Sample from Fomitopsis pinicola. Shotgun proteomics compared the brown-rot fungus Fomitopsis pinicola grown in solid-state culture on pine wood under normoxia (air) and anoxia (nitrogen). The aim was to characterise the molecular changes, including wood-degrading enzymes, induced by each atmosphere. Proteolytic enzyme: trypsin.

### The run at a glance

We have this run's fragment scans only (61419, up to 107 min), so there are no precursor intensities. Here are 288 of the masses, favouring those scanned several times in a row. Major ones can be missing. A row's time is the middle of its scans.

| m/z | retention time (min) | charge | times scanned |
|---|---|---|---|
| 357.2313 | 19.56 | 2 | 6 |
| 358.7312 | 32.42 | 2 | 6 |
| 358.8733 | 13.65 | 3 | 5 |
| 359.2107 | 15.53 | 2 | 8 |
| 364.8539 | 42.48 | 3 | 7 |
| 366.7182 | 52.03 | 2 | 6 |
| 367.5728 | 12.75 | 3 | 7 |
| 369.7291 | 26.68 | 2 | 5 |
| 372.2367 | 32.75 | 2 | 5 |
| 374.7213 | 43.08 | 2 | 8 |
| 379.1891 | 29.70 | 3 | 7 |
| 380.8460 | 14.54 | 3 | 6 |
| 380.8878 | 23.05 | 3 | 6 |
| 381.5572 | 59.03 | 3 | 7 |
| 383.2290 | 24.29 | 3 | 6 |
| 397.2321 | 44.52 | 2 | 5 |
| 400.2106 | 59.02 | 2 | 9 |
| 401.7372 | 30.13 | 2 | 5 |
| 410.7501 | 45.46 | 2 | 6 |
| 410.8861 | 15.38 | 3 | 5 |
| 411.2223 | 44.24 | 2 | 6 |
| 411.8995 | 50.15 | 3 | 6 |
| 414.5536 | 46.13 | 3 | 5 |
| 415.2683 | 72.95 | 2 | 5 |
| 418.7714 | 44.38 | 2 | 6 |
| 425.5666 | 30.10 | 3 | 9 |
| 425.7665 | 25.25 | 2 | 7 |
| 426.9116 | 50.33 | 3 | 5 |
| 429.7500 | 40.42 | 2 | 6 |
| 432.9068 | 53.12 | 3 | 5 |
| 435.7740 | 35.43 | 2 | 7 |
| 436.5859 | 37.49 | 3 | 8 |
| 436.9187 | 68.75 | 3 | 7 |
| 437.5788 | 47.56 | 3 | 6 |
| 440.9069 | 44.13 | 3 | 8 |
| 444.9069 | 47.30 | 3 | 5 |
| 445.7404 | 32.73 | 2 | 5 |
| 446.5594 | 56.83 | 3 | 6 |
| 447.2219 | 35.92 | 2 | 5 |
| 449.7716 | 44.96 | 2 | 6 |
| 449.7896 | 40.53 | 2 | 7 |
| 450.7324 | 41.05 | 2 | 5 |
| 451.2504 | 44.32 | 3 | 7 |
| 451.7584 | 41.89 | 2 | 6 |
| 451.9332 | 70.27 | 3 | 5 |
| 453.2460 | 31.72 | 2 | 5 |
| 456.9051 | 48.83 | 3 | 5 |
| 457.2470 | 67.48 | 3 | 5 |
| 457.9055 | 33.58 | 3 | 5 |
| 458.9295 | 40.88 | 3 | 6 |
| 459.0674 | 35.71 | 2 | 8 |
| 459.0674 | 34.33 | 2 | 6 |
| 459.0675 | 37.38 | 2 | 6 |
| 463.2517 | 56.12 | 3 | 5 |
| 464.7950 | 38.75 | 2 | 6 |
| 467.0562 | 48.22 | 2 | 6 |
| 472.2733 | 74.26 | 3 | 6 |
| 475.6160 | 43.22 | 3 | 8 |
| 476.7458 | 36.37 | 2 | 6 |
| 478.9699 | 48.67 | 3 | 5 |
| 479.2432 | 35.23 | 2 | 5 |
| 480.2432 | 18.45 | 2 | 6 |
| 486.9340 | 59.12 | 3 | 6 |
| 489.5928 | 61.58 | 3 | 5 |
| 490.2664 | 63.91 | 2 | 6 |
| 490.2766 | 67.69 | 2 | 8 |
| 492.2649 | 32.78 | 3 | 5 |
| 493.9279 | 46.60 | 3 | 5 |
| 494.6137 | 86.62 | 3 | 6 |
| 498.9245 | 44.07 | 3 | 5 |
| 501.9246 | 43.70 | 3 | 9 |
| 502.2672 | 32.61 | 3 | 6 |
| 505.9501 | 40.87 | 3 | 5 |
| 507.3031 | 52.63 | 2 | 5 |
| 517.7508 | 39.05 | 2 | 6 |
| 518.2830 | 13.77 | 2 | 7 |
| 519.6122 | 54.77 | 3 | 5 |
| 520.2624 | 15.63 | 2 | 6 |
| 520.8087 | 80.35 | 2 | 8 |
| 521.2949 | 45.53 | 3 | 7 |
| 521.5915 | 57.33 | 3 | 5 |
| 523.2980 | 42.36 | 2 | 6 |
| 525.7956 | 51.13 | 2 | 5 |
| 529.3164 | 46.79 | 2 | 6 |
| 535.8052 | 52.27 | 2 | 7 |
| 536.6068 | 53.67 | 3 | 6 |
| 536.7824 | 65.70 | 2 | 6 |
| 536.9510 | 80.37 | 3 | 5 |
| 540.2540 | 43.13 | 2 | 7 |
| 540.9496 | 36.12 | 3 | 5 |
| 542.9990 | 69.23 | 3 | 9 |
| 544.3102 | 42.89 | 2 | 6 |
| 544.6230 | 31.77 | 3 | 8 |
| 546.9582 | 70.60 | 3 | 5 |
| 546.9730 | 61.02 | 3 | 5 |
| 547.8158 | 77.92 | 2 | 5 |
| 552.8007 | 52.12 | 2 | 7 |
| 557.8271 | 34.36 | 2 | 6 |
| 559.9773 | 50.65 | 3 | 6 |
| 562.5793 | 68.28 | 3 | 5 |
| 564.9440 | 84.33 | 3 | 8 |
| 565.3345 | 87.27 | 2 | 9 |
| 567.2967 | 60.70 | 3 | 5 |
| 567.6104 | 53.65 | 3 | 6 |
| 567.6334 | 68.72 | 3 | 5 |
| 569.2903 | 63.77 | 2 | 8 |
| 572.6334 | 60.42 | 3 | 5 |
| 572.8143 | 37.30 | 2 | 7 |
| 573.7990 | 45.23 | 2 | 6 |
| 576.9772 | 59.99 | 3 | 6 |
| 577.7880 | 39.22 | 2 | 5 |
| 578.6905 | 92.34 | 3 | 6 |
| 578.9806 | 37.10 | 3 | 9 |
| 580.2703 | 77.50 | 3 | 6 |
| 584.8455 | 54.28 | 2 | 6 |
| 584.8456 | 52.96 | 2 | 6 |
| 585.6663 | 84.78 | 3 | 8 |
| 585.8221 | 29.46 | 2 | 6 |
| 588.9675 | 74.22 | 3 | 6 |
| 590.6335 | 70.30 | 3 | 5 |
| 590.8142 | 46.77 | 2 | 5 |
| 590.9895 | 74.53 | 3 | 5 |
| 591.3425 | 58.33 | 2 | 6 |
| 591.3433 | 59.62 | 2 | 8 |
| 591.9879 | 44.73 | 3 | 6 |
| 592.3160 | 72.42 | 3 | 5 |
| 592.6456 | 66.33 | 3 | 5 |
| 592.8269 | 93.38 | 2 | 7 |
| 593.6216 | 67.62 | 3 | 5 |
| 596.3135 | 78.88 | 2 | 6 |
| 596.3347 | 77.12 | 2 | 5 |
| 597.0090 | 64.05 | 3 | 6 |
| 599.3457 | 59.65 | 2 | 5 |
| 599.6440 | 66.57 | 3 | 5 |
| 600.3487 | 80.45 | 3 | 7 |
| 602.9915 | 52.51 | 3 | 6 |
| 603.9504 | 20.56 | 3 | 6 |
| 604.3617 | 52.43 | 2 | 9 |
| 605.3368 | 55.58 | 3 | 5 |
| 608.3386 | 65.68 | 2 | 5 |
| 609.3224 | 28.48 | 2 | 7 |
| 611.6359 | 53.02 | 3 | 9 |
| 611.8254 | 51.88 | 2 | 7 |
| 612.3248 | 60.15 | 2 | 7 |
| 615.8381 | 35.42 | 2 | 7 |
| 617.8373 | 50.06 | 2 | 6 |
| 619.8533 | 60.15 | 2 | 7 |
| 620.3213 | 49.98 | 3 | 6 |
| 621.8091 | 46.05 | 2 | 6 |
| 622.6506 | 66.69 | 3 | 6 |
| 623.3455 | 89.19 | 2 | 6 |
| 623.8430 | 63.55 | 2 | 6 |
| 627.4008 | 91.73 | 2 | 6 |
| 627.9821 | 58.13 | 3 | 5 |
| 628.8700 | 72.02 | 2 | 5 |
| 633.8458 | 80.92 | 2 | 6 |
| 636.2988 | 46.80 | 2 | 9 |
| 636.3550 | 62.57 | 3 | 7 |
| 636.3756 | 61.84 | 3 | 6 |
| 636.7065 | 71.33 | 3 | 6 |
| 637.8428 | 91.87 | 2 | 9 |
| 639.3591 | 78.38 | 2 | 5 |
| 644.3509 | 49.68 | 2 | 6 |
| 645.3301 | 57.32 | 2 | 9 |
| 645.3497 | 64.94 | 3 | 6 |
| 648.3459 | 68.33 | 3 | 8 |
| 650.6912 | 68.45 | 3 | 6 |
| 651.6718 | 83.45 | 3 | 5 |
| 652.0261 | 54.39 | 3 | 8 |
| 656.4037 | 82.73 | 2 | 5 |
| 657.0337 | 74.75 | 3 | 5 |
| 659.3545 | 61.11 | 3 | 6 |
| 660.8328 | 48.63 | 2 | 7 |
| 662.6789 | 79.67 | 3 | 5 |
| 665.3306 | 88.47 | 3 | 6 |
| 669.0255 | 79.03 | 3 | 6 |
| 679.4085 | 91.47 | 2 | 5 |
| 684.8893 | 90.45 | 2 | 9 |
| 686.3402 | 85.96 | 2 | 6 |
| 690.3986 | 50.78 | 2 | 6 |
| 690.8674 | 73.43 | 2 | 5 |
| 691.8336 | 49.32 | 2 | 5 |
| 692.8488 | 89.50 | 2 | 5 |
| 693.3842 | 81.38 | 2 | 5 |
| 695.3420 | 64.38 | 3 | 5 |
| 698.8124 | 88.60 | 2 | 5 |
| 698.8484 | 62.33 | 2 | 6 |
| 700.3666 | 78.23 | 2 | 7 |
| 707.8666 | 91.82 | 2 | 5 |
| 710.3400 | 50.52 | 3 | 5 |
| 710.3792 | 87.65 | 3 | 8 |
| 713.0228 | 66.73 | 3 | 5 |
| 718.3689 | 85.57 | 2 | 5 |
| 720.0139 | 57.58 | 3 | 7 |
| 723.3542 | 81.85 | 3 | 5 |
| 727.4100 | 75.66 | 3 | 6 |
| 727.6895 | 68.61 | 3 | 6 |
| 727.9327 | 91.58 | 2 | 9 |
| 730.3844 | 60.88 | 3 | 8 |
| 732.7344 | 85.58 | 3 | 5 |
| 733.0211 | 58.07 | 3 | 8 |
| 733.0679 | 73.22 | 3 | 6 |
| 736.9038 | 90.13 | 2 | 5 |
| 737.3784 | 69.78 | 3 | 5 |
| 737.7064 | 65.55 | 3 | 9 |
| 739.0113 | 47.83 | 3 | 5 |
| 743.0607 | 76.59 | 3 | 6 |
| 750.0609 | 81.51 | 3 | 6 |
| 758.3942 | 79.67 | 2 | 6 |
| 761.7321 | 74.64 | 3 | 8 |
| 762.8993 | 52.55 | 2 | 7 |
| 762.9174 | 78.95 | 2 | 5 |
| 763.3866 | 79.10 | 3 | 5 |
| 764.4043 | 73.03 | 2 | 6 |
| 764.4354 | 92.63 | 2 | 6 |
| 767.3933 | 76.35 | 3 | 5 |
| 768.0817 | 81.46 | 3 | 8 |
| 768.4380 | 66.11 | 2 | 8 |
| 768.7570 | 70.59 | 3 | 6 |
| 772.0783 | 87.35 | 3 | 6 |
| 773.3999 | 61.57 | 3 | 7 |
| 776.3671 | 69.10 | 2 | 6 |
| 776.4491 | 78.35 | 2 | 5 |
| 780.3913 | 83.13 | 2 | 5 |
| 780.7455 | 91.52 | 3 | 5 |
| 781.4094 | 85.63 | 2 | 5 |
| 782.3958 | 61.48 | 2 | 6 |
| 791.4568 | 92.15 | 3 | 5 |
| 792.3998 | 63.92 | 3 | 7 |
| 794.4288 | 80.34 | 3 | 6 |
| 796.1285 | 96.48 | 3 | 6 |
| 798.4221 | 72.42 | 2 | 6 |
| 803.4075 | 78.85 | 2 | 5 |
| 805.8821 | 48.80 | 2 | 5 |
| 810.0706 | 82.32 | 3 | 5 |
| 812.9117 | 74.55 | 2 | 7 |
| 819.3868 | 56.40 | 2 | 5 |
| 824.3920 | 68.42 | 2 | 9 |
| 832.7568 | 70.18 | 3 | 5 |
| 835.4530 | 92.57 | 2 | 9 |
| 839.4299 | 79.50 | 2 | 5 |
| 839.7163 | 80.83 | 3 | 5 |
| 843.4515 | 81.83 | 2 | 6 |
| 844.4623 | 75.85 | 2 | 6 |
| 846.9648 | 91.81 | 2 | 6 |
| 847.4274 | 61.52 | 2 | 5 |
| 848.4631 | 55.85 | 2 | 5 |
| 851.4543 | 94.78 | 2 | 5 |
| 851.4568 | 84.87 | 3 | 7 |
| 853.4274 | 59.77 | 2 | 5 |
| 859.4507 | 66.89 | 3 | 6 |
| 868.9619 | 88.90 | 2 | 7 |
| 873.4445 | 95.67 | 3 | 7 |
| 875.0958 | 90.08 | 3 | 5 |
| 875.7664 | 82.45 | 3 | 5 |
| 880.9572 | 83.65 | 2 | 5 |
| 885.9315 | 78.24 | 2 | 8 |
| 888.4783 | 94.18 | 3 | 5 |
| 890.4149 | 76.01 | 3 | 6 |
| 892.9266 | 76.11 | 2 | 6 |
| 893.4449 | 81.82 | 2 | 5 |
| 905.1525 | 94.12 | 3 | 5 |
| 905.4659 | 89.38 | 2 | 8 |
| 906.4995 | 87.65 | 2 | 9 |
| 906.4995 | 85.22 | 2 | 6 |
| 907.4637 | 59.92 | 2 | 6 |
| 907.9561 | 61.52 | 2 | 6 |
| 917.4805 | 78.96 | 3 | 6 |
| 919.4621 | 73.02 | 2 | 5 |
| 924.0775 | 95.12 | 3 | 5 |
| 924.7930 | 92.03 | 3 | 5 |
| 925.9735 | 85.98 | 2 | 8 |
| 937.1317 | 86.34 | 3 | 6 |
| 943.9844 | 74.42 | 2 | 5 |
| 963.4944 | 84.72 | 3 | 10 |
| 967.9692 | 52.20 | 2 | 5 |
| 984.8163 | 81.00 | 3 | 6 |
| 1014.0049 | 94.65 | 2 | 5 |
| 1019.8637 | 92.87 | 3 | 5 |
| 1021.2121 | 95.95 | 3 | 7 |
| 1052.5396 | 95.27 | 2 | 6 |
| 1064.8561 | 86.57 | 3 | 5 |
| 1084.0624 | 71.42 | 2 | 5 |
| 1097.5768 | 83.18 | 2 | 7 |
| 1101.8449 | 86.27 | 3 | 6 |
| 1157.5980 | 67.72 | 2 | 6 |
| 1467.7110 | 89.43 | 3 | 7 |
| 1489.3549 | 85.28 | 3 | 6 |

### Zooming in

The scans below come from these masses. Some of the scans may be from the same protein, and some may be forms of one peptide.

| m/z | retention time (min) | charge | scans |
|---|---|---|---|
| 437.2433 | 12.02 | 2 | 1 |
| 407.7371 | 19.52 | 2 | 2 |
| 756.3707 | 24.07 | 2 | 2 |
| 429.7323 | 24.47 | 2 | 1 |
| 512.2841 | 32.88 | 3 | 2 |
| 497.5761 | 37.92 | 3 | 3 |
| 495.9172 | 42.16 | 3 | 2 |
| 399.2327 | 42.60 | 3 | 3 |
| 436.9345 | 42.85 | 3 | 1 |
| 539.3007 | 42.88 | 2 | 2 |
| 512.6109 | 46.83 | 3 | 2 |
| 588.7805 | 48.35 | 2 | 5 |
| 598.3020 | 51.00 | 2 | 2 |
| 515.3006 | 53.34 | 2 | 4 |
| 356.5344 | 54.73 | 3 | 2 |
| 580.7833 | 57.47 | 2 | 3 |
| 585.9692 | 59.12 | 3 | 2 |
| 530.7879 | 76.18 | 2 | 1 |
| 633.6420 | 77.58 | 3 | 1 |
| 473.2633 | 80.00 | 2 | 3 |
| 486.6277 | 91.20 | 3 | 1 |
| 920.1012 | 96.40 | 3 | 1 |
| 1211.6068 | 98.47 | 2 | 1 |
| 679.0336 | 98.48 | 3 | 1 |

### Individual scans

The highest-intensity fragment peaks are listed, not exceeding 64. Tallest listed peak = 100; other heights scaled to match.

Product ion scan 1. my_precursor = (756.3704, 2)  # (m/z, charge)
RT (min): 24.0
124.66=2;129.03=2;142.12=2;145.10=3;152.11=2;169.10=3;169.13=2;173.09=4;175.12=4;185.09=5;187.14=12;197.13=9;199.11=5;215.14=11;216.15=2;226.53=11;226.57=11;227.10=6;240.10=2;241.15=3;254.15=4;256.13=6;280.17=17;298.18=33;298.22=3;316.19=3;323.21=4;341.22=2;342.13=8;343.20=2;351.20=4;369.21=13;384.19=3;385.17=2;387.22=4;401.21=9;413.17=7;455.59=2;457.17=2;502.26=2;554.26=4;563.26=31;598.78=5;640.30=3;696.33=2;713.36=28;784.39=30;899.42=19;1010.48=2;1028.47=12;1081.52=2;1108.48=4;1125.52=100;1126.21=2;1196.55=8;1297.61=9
Sequence: LTTAPEDAPNTPER
P(correct): 99%
Marked peaks: 1125.52 y10; 298.18 b3-18; 563.26 y10^2; 784.39 y7; 713.36 y6; 899.42 y8; 369.21 b4-18; 187.14 a2; 1028.47 y9; 215.14 b2; 1297.61 y12; 401.21 y3; 197.13 b2-18; 342.13 internal PED; 1196.55 y11; 413.17 internal APED; 227.10 internal PE; 199.11 internal TP; 598.78 y11^2; 175.12 y1; 387.22 b4; 1108.48 y10-17; 554.26 y10-18^2; 173.09 internal TA; 640.30 y12-18^2; 384.19 y3-17; 145.10 internal TA-28; 169.10 internal AP; 316.19 b3; 696.33 y6-17; 1010.48 b10; 502.26 y4

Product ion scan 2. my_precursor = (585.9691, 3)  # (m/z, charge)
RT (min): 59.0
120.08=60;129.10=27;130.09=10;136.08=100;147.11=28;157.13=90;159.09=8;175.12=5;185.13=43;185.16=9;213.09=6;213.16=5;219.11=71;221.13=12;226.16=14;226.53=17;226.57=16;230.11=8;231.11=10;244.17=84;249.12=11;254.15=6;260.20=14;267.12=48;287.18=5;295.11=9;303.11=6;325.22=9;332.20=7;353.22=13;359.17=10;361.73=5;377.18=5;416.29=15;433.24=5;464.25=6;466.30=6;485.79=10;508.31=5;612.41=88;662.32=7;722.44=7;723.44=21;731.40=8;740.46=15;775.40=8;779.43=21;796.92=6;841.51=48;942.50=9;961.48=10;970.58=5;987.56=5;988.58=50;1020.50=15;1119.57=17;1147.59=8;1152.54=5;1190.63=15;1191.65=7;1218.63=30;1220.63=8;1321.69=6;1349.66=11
Sequence: YMAC(cam)ALLYRGDVVPK
P(correct): 90%
Marked peaks: 136.08 immonium Y; 244.17 y2; 267.12 a2; 147.11 y1; 129.10 y1-18; 226.16 y2-18; 130.09 y1-17; 295.11 b2; 325.22 y3-18; 731.40 y13^2; 796.92 y14^2; 303.11 internal AC(cam)A
Likely interfering peptide: AIFTQPVGVIK (2+, m/z 586.86): 185.13 b2; 260.20 y2; 332.20 b3; 416.29 y4; 433.24 b4; 612.41 y6; 740.46 y7; 841.51 y8; 988.58 y9

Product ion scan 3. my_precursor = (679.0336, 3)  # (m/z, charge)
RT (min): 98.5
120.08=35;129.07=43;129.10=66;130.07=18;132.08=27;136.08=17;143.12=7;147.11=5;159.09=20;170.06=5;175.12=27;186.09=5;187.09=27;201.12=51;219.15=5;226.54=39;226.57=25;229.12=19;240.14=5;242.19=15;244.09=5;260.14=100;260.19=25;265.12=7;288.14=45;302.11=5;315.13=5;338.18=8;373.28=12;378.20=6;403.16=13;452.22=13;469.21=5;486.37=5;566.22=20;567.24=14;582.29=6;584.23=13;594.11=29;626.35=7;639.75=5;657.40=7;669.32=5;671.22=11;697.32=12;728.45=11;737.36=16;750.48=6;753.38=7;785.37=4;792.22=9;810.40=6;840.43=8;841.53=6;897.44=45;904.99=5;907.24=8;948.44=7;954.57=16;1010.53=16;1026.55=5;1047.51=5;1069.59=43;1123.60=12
Sequence: KEYTDPVDVFLALNALAR
P(correct): 90%
Marked peaks: 120.08 immonium F; 175.12 y1; 136.08 immonium Y; 728.45 y7; 657.40 y6; 948.44 b8; 841.53 y8; 1047.51 b9; 240.14 b2-18

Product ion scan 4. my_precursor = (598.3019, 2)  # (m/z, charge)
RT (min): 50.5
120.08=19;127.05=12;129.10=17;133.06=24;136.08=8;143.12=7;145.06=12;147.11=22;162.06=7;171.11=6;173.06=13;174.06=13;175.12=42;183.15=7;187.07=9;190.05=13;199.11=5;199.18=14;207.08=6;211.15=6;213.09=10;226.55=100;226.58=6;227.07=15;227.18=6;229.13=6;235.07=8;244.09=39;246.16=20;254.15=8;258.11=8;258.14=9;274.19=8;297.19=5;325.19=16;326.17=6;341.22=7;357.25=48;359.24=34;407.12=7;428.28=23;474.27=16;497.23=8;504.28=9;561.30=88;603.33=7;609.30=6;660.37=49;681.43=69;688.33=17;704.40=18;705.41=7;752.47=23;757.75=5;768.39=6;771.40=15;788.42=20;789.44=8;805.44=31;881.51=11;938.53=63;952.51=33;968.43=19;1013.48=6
Sequence: DQFTTVELSR
P(correct): 99%
Marked peaks: 175.12 y1; 244.09 b2; 952.51 y8; 805.44 y7; 788.42 y7-17; 120.08 immonium F; 704.40 y6; 227.07 b2-17; 504.28 y4

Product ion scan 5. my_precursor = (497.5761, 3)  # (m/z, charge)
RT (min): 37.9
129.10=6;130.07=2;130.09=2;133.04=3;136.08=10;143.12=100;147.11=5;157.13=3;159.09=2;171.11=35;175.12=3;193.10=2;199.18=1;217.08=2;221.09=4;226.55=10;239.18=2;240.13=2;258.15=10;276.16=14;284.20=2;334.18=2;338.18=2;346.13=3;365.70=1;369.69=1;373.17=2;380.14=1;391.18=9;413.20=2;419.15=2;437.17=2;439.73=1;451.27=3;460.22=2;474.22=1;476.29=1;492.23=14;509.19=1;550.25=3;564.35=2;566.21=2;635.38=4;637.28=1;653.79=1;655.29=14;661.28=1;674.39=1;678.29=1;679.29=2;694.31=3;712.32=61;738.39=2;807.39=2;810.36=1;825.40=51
Sequence: EGKYM(ox)AC(cam)ALLYR
P(correct): 90%
Marked peaks: 136.08 immonium Y; 635.38 y5; 133.04 immonium C(cam); 451.27 y3; 175.12 y1; 564.35 y4; 338.18 y2; 460.22 b4-18
Likely interfering peptide: GILGYTDEK (2+, m/z 498.26): 147.11 y1; 171.11 b2; 276.16 y2; 284.20 b3; 391.18 y3; 492.23 y4; 655.29 y5; 712.32 y6; 825.40 y7

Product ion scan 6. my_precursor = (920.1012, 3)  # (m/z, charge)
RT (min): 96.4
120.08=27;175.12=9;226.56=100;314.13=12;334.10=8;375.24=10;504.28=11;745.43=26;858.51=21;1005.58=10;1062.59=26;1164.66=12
Sequence: QSSMDELGGFEPTDTTGFIQIESIR
P(correct): 90%
Marked peaks: 120.08 immonium F; 1062.59 y9; 745.43 y6; 858.51 y7; 314.13 internal PTD; 504.28 y4; 1005.58 y8; 375.24 y3; 175.12 y1; 334.10 internal SMD

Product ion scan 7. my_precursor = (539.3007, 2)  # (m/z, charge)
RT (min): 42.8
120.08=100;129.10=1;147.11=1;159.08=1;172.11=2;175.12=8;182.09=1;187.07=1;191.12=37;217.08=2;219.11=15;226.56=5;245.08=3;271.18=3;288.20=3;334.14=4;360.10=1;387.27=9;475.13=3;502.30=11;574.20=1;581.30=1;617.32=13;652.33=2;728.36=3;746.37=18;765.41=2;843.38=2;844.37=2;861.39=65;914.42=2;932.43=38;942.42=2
Sequence: QALLAYAAEK
P(correct): 90%
Marked peaks: 652.33 y6; 765.41 y7; 172.11 a2; 129.10 y1-18; 147.11 y1; 182.09 b2-18; 581.30 y5
Likely interfering peptide: FADEDDVLR (2+, m/z 540.25): 175.12 y1; 219.11 b2; 288.20 y2; 334.14 b3; 387.27 y3; 502.30 y4; 617.32 y5; 746.37 y6; 861.39 y7; 932.43 y8

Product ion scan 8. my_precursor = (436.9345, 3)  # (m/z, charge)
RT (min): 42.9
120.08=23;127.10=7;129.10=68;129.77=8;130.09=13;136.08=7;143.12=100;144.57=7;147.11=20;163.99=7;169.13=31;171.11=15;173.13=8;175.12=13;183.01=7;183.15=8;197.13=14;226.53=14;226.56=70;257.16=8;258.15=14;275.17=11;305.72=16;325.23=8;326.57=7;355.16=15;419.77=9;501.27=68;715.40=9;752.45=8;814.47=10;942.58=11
Sequence: GLPVKVTIPEQK
P(correct): 99%
Marked peaks: 143.12 a2; 129.10 y1-18; 501.27 y4; 169.13 internal PV-28; 147.11 y1; 171.11 b2; 355.16 internal PEQ; 258.15 y2-17; 197.13 internal PV; 130.09 y1-17; 275.17 y2; 814.47 y7; 715.40 y6; 257.16 y2-18

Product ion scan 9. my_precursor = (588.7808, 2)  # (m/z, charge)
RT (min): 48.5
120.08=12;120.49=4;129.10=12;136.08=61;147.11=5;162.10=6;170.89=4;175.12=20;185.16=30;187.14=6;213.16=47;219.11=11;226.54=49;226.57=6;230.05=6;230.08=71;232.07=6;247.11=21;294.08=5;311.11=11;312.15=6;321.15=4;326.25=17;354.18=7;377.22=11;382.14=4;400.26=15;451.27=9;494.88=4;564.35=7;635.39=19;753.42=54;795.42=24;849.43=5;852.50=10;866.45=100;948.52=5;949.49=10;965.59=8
Relative to scan 5, the neutral mass is about 314.16 Da lighter. The peaks in common include scan 5's y1, y3, y4 and y5.
Sequence: YM(ox)AC(cam)ALLYR
P(correct): 99%
Marked peaks: 866.45 y7; 136.08 immonium Y; 795.42 y6; 247.11 b2-64; 175.12 y1; 635.39 y5; 311.11 b2; 949.49 y8-64; 451.27 y3; 564.35 y4; 849.43 y7-17; 382.14 b3; 321.15 y2-17

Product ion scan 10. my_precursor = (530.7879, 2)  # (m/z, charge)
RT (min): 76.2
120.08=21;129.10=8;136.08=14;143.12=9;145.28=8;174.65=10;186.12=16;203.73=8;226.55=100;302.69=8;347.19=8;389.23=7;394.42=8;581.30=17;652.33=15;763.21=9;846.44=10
Sequence: (pyro)-QALLAYAAEK
P(correct): 90%
Marked peaks: 581.30 y5; 652.33 y6; 136.08 immonium Y; 129.10 y1-18; 347.19 y3

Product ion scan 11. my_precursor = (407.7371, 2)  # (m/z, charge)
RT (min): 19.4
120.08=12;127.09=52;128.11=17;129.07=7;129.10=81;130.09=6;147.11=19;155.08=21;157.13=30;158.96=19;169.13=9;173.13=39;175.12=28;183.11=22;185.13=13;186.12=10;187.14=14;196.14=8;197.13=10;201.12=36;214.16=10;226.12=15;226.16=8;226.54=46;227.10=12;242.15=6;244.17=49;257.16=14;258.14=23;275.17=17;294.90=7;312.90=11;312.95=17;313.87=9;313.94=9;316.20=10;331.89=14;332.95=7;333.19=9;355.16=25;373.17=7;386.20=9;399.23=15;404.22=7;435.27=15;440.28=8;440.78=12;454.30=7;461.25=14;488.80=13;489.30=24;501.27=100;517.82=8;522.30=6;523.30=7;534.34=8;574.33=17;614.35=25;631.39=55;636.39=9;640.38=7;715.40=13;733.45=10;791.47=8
Against scan 8, the neutral mass is about 494.32 Da lighter. Shared peaks include that scan's y1, y2, y4 and y6.
Sequence: VTIPEQK
P(correct): 95%
Marked peaks: 501.27 y4; 129.10 y1-18; 173.13 a2; 201.12 b2; 355.16 internal PEQ; 614.35 y5; 258.14 y2-17; 183.11 b2-18; 147.11 y1; 275.17 y2; 257.16 y2-18; 715.40 y6; 386.20 y3-18; 404.22 y3; 130.09 y1-17

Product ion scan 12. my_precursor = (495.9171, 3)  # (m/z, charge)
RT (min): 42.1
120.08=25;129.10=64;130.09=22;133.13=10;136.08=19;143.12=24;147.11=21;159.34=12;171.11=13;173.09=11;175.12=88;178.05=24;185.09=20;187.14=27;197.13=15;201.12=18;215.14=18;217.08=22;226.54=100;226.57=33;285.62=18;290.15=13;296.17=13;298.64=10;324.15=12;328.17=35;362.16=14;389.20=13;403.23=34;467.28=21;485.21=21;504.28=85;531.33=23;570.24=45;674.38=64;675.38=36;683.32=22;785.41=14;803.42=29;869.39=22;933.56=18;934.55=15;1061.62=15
Sequence: VAHM(ox)DIEGLTLDR
P(correct): 99%
Marked peaks: 175.12 y1; 504.28 y4; 674.38 y6; 570.24 b5; 403.23 y3; 803.42 y7; 143.12 a2; 869.39 b8; 683.32 b6; 285.62 b5^2; 785.41 y7-18; 290.15 y2; 171.11 b2

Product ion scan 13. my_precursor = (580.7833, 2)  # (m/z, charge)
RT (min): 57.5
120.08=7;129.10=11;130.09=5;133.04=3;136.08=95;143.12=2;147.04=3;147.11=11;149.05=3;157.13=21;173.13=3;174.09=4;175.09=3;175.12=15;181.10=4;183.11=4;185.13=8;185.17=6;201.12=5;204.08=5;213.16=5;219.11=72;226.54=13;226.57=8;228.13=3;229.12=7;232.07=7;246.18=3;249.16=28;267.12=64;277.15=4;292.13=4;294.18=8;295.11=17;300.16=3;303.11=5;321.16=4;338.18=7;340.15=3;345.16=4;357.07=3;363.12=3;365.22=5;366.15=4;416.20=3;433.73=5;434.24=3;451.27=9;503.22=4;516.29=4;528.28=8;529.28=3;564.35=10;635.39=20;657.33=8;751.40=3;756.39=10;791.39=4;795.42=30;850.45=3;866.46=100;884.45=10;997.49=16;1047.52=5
Compared with scan 9, the neutral mass is about 15.99 Da lighter. The peaks in common include scan 9's y1, y3, y4, y5, y6 and y7. Shifted by that mass: that scan's b2 to 295.11, b3 to 366.15.
Sequence: YMAC(cam)ALLYR
P(correct): 99%
Marked peaks: 866.46 y7; 136.08 immonium Y; 267.12 a2; 795.42 y6; 249.16 internal LY-28; 157.13 internal AL-28; 635.39 y5; 295.11 b2; 997.49 y8; 175.12 y1; 564.35 y4; 451.27 y3; 185.13 internal AL; 338.18 y2; 232.07 internal AC(cam); 303.11 internal AC(cam)A; 204.08 internal AC(cam)-28; 321.16 y2-17; 366.15 b3; 345.16 internal C(cam)AL; 277.15 internal LY; 434.24 y3-17; 416.20 internal AC(cam)AL; 133.04 immonium C(cam); 363.12 internal MAC(cam)

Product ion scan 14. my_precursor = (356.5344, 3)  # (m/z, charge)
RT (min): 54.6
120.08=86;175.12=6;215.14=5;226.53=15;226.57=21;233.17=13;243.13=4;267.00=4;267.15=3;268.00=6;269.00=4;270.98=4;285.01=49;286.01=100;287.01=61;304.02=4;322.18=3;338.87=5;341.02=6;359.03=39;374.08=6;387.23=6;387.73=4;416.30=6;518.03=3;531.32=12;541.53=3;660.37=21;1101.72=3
Sequence: FFLEDLKR
P(correct): 99%
Marked peaks: 120.08 immonium F; 660.37 y5; 531.32 y4; 175.12 y1; 416.30 y3; 387.23 y6^2; 322.18 y5-17^2; 267.15 a2

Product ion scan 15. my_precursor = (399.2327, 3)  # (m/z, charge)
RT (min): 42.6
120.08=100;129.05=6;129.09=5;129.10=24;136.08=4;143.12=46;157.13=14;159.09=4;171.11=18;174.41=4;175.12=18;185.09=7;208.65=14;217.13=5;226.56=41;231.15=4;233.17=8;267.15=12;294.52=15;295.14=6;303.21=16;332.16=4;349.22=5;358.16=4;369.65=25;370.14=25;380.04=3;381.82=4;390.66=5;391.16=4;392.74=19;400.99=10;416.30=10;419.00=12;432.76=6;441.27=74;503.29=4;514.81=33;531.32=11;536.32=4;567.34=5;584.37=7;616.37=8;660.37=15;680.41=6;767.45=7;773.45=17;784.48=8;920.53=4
Compared with scan 14, this peptide measures about 128.09 Da heavier. The peaks in common include that scan's y1, y3, y4 and y5.
Sequence: KFFLEDLKR
P(correct): 99%
Marked peaks: 120.08 immonium F; 175.12 y1; 773.45 y6; 303.21 y2; 660.37 y5; 208.65 y3^2; 531.32 y4; 416.30 y3; 920.53 y7; 358.16 internal LED; 536.32 b4

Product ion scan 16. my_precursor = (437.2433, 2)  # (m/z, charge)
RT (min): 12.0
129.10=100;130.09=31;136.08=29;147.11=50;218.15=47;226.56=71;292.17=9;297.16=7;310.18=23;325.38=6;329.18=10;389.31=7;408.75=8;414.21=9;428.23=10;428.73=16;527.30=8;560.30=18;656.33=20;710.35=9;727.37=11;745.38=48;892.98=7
Sequence: KGQGGVEAK
P(correct): 99%
Marked peaks: 129.10 y1-18; 147.11 y1; 745.38 y8; 218.15 y2; 130.09 y1-17; 656.33 b7; 560.30 y6; 428.73 p-17^2; 727.37 b8; 329.18 y3-18; 428.23 b5; 710.35 b8-17; 527.30 b6; 297.16 b3-17

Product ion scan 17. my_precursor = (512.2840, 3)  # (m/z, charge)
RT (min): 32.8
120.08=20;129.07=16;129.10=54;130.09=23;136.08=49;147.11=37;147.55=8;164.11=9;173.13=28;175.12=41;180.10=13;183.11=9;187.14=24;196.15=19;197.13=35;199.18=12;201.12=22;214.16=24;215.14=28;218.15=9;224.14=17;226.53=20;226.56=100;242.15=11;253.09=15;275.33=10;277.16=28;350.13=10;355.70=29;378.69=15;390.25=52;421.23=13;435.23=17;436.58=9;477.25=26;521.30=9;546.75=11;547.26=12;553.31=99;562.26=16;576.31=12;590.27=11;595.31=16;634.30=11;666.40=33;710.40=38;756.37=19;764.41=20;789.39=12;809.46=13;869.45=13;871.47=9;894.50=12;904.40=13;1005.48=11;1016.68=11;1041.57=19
Sequence: LDHKFDLLYSKR
P(correct): 99%
Marked peaks: 553.31 y4; 390.25 y3; 136.08 immonium Y; 175.12 y1; 666.40 y5; 277.16 y4^2; 477.25 b4-17; 201.12 a2; 120.08 immonium F; 756.37 b6; 1041.57 y8; 435.23 b7^2; 378.69 b6^2; 869.45 b7; 894.50 y7

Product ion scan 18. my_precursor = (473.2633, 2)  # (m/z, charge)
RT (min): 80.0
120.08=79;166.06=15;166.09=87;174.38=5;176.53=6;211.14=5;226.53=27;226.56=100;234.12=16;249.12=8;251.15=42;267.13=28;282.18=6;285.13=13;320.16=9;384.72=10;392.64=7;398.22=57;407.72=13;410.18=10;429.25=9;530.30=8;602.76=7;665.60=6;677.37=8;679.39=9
Sequence: IHFPLATF
P(correct): 98%
Marked peaks: 166.09 y1; 120.08 immonium F; 398.22 b3; 251.15 b2; 267.13 y2; 407.72 y7-18^2; 285.13 internal HF; 320.16 y3-18; 679.39 b6; 249.12 y2-18; 530.30 y5-18; 677.37 y6-18; 282.18 internal PLA; 211.14 internal PL

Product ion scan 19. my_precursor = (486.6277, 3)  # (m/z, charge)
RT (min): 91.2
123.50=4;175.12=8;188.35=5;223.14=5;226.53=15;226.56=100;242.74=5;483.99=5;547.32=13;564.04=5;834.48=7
Sequence: LIAQVVSSITASLR
P(correct): 60%
Marked peaks: 547.32 y5; 175.12 y1; 834.48 y8

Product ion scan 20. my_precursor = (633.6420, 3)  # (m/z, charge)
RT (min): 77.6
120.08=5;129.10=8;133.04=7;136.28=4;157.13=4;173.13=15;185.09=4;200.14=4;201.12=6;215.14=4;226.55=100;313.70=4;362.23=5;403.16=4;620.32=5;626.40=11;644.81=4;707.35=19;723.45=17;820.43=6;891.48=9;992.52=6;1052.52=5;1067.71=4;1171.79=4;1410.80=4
Sequence: SLC(cam)MLSNTTAISTAWSR
P(correct): 90%
Marked peaks: 707.35 y6; 173.13 a2; 891.48 y8; 133.04 immonium C(cam); 201.12 b2; 992.52 y9; 820.43 y7; 620.32 y5

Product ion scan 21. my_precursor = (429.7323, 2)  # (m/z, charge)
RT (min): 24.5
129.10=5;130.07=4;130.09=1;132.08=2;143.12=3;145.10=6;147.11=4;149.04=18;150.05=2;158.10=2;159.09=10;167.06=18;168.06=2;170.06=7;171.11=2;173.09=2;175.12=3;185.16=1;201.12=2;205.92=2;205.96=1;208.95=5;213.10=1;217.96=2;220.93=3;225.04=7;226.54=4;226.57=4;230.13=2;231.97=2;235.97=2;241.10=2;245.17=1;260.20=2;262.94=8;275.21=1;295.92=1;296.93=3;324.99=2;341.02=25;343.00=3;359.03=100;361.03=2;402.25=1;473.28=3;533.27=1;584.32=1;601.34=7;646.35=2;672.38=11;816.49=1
Sequence: WAQANIR
P(correct): 45%
Other possibilities: WAQANLR, probability 45%
Marked peaks, taking the likeliest candidate: 672.38 y6; 159.09 immonium W; 601.34 y5; 473.28 y4; 175.12 y1; 230.13 a2; 402.25 y3; 584.32 y5-17

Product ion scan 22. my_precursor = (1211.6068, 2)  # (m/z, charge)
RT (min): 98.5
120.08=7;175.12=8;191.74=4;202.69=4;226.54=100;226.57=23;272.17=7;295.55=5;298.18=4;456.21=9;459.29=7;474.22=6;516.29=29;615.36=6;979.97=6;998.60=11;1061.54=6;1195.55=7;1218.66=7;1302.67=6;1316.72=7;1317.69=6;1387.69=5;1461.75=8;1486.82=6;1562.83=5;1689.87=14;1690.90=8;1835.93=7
Sequence: FDGSLNVDLNEFQTNLVPFPR
P(correct): 90%
Marked peaks: 516.29 y4; 1689.87 y14; 175.12 y1; 1461.75 y12; 1218.66 y10; 120.08 immonium F; 272.17 y2; 615.36 y5

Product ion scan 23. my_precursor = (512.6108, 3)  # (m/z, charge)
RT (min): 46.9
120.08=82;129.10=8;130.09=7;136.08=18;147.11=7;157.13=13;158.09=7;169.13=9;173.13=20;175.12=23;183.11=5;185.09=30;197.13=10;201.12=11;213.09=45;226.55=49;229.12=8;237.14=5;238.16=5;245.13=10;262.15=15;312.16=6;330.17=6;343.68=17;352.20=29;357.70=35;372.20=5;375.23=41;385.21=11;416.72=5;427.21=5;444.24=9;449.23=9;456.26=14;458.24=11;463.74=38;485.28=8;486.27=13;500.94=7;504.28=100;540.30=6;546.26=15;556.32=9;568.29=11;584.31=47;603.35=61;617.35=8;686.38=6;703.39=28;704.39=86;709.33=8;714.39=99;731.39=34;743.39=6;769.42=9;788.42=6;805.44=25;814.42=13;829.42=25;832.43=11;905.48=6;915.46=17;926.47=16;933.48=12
Compared with scan 4, this peptide measures about 340.22 Da heavier. The peaks in common include scan 4's y1, y4, y6 and y7. Shifted by that mass: that scan's b2 to 584.31 (b5 here).
Sequence: ALRDQFTTVELSR
P(correct): 99%
Marked peaks: 504.28 y4; 704.39 y6; 120.08 immonium F; 603.35 y5; 584.31 b5; 375.23 y3; 731.39 b6; 703.39 a6; 805.44 y7; 175.12 y1; 173.13 internal TV-28; 915.46 b8-18; 262.15 y2; 814.42 b7-18; 157.13 a2; 486.27 y4-18; 933.48 b8; 201.12 internal TV; 458.24 b8-18^2; 832.43 b7; 245.13 y2-17; 556.32 a5; 229.12 internal VE; 158.09 y1-17; 905.48 a8; 788.42 y7-17; 330.17 internal TVE; 686.38 y6-18; 183.11 internal TV-18; 416.72 b7^2
Likely interfering peptide: VPDPGAWGVK (2+, m/z 513.28): 147.11 y1; 197.13 b2; 312.16 b3; 714.39 y7; 829.42 y8; 926.47 y9

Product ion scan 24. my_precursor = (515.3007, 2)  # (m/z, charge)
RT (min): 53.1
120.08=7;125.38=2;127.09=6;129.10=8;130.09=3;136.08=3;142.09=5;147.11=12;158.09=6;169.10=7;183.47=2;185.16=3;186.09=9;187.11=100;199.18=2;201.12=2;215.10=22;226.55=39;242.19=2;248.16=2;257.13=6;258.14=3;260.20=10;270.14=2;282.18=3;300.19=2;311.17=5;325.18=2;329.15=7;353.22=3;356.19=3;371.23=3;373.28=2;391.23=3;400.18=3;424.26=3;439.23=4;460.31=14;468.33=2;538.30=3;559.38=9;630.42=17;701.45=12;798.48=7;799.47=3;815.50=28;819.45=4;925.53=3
Sequence: DVNAAVSIIK
P(correct): 99%
Marked peaks: 187.11 a2; 815.50 y8; 215.10 b2; 630.42 y6; 460.31 y4; 701.45 y7; 147.11 y1; 260.20 y2; 559.38 y5; 186.09 internal NA; 129.10 y1-18; 798.48 y8-17; 329.15 b3; 257.13 internal NAA; 158.09 internal NA-28; 400.18 b4; 258.14 internal AVS; 130.09 y1-17; 371.23 internal AVSI; 356.19 internal VNAA; 282.18 internal VSI-18; 373.28 y3; 201.12 internal SI; 300.19 internal VSI; 242.19 y2-18

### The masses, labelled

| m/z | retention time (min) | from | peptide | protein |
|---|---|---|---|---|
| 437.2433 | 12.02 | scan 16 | KGQGGVEAK | Argininosuccinate synthase (S8E7H7) |
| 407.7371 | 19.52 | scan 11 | VTIPEQK | Argininosuccinate synthase (S8E7H7) |
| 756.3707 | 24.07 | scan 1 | LTTAPEDAPNTPER | Argininosuccinate synthase (S8E7H7) |
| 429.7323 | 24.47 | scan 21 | WAQANIR (I or L uncertain) | Argininosuccinate synthase (S8E7H7) |
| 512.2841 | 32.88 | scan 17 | LDHKFDLLYSKR | Tubulin alpha chain (S8EJU1) |
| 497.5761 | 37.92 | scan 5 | EGKYM(ox)AC(cam)ALLYR | Tubulin alpha chain (S8EJU1) |
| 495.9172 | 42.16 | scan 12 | VAHM(ox)DIEGLTLDR | Argininosuccinate synthase (S8E7H7) |
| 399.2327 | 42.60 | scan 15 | KFFLEDLKR | Argininosuccinate synthase (S8E7H7) |
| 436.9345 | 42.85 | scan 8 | GLPVKVTIPEQK | Argininosuccinate synthase (S8E7H7) |
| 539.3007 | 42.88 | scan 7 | QALLAYAAEK | Argininosuccinate synthase (S8E7H7) |
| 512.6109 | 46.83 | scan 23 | ALRDQFTTVELSR | Argininosuccinate synthase (S8E7H7) |
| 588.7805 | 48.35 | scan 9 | YM(ox)AC(cam)ALLYR | Tubulin alpha chain (S8EJU1) |
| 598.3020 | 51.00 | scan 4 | DQFTTVELSR | Argininosuccinate synthase (S8E7H7) |
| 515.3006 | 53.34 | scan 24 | DVNAAVSIIK | Tubulin alpha chain (S8EJU1) |
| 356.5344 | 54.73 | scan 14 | FFLEDLKR | Argininosuccinate synthase (S8E7H7) |
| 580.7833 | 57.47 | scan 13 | YMAC(cam)ALLYR | Tubulin alpha chain (S8EJU1) |
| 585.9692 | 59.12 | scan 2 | YMAC(cam)ALLYRGDVVPK | Tubulin alpha chain (S8EJU1) |
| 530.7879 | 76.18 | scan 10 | (pyro)-QALLAYAAEK | Argininosuccinate synthase (S8E7H7) |
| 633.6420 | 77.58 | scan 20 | SLC(cam)MLSNTTAISTAWSR | Tubulin alpha chain (S8EJU1) |
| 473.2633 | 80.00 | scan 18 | IHFPLATF | Tubulin alpha chain (S8EJU1) |
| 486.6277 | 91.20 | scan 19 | LIAQVVSSITASLR (uncertain) | Tubulin alpha chain (S8EJU1), if the peptide is right |
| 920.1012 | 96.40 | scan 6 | QSSMDELGGFEPTDTTGFIQIESIR | Argininosuccinate synthase (S8E7H7) |
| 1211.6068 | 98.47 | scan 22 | FDGSLNVDLNEFQTNLVPFPR | Tubulin alpha chain (S8EJU1) |
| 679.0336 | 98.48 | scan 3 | KEYTDPVDVFLALNALAR | Argininosuccinate synthase (S8E7H7) |

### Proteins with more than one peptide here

- Scans 1, 3, 4, 6, 7, 8, 10, 11, 12, 14, 15, 16, 21 and 23: 13 peptides of Argininosuccinate synthase (FOMPIDRAFT_1023530, S8E7H7, Fomitopsis schrenkii). These scans cover residues 59-67, 159-168, 210-223, 231-260, 293-305, 309-321, 376-400 and 404-419 of its 426 residues.
- Scans 2, 5, 9, 13, 17, 18, 20, 22 and 24: 8 peptides of Tubulin alpha chain (FOMPIDRAFT_1040363, S8EJU1, Fomitopsis schrenkii). These scans cover residues 241-269, 306-333 and 371-399 of its 445 residues. Scan 19 may belong here too.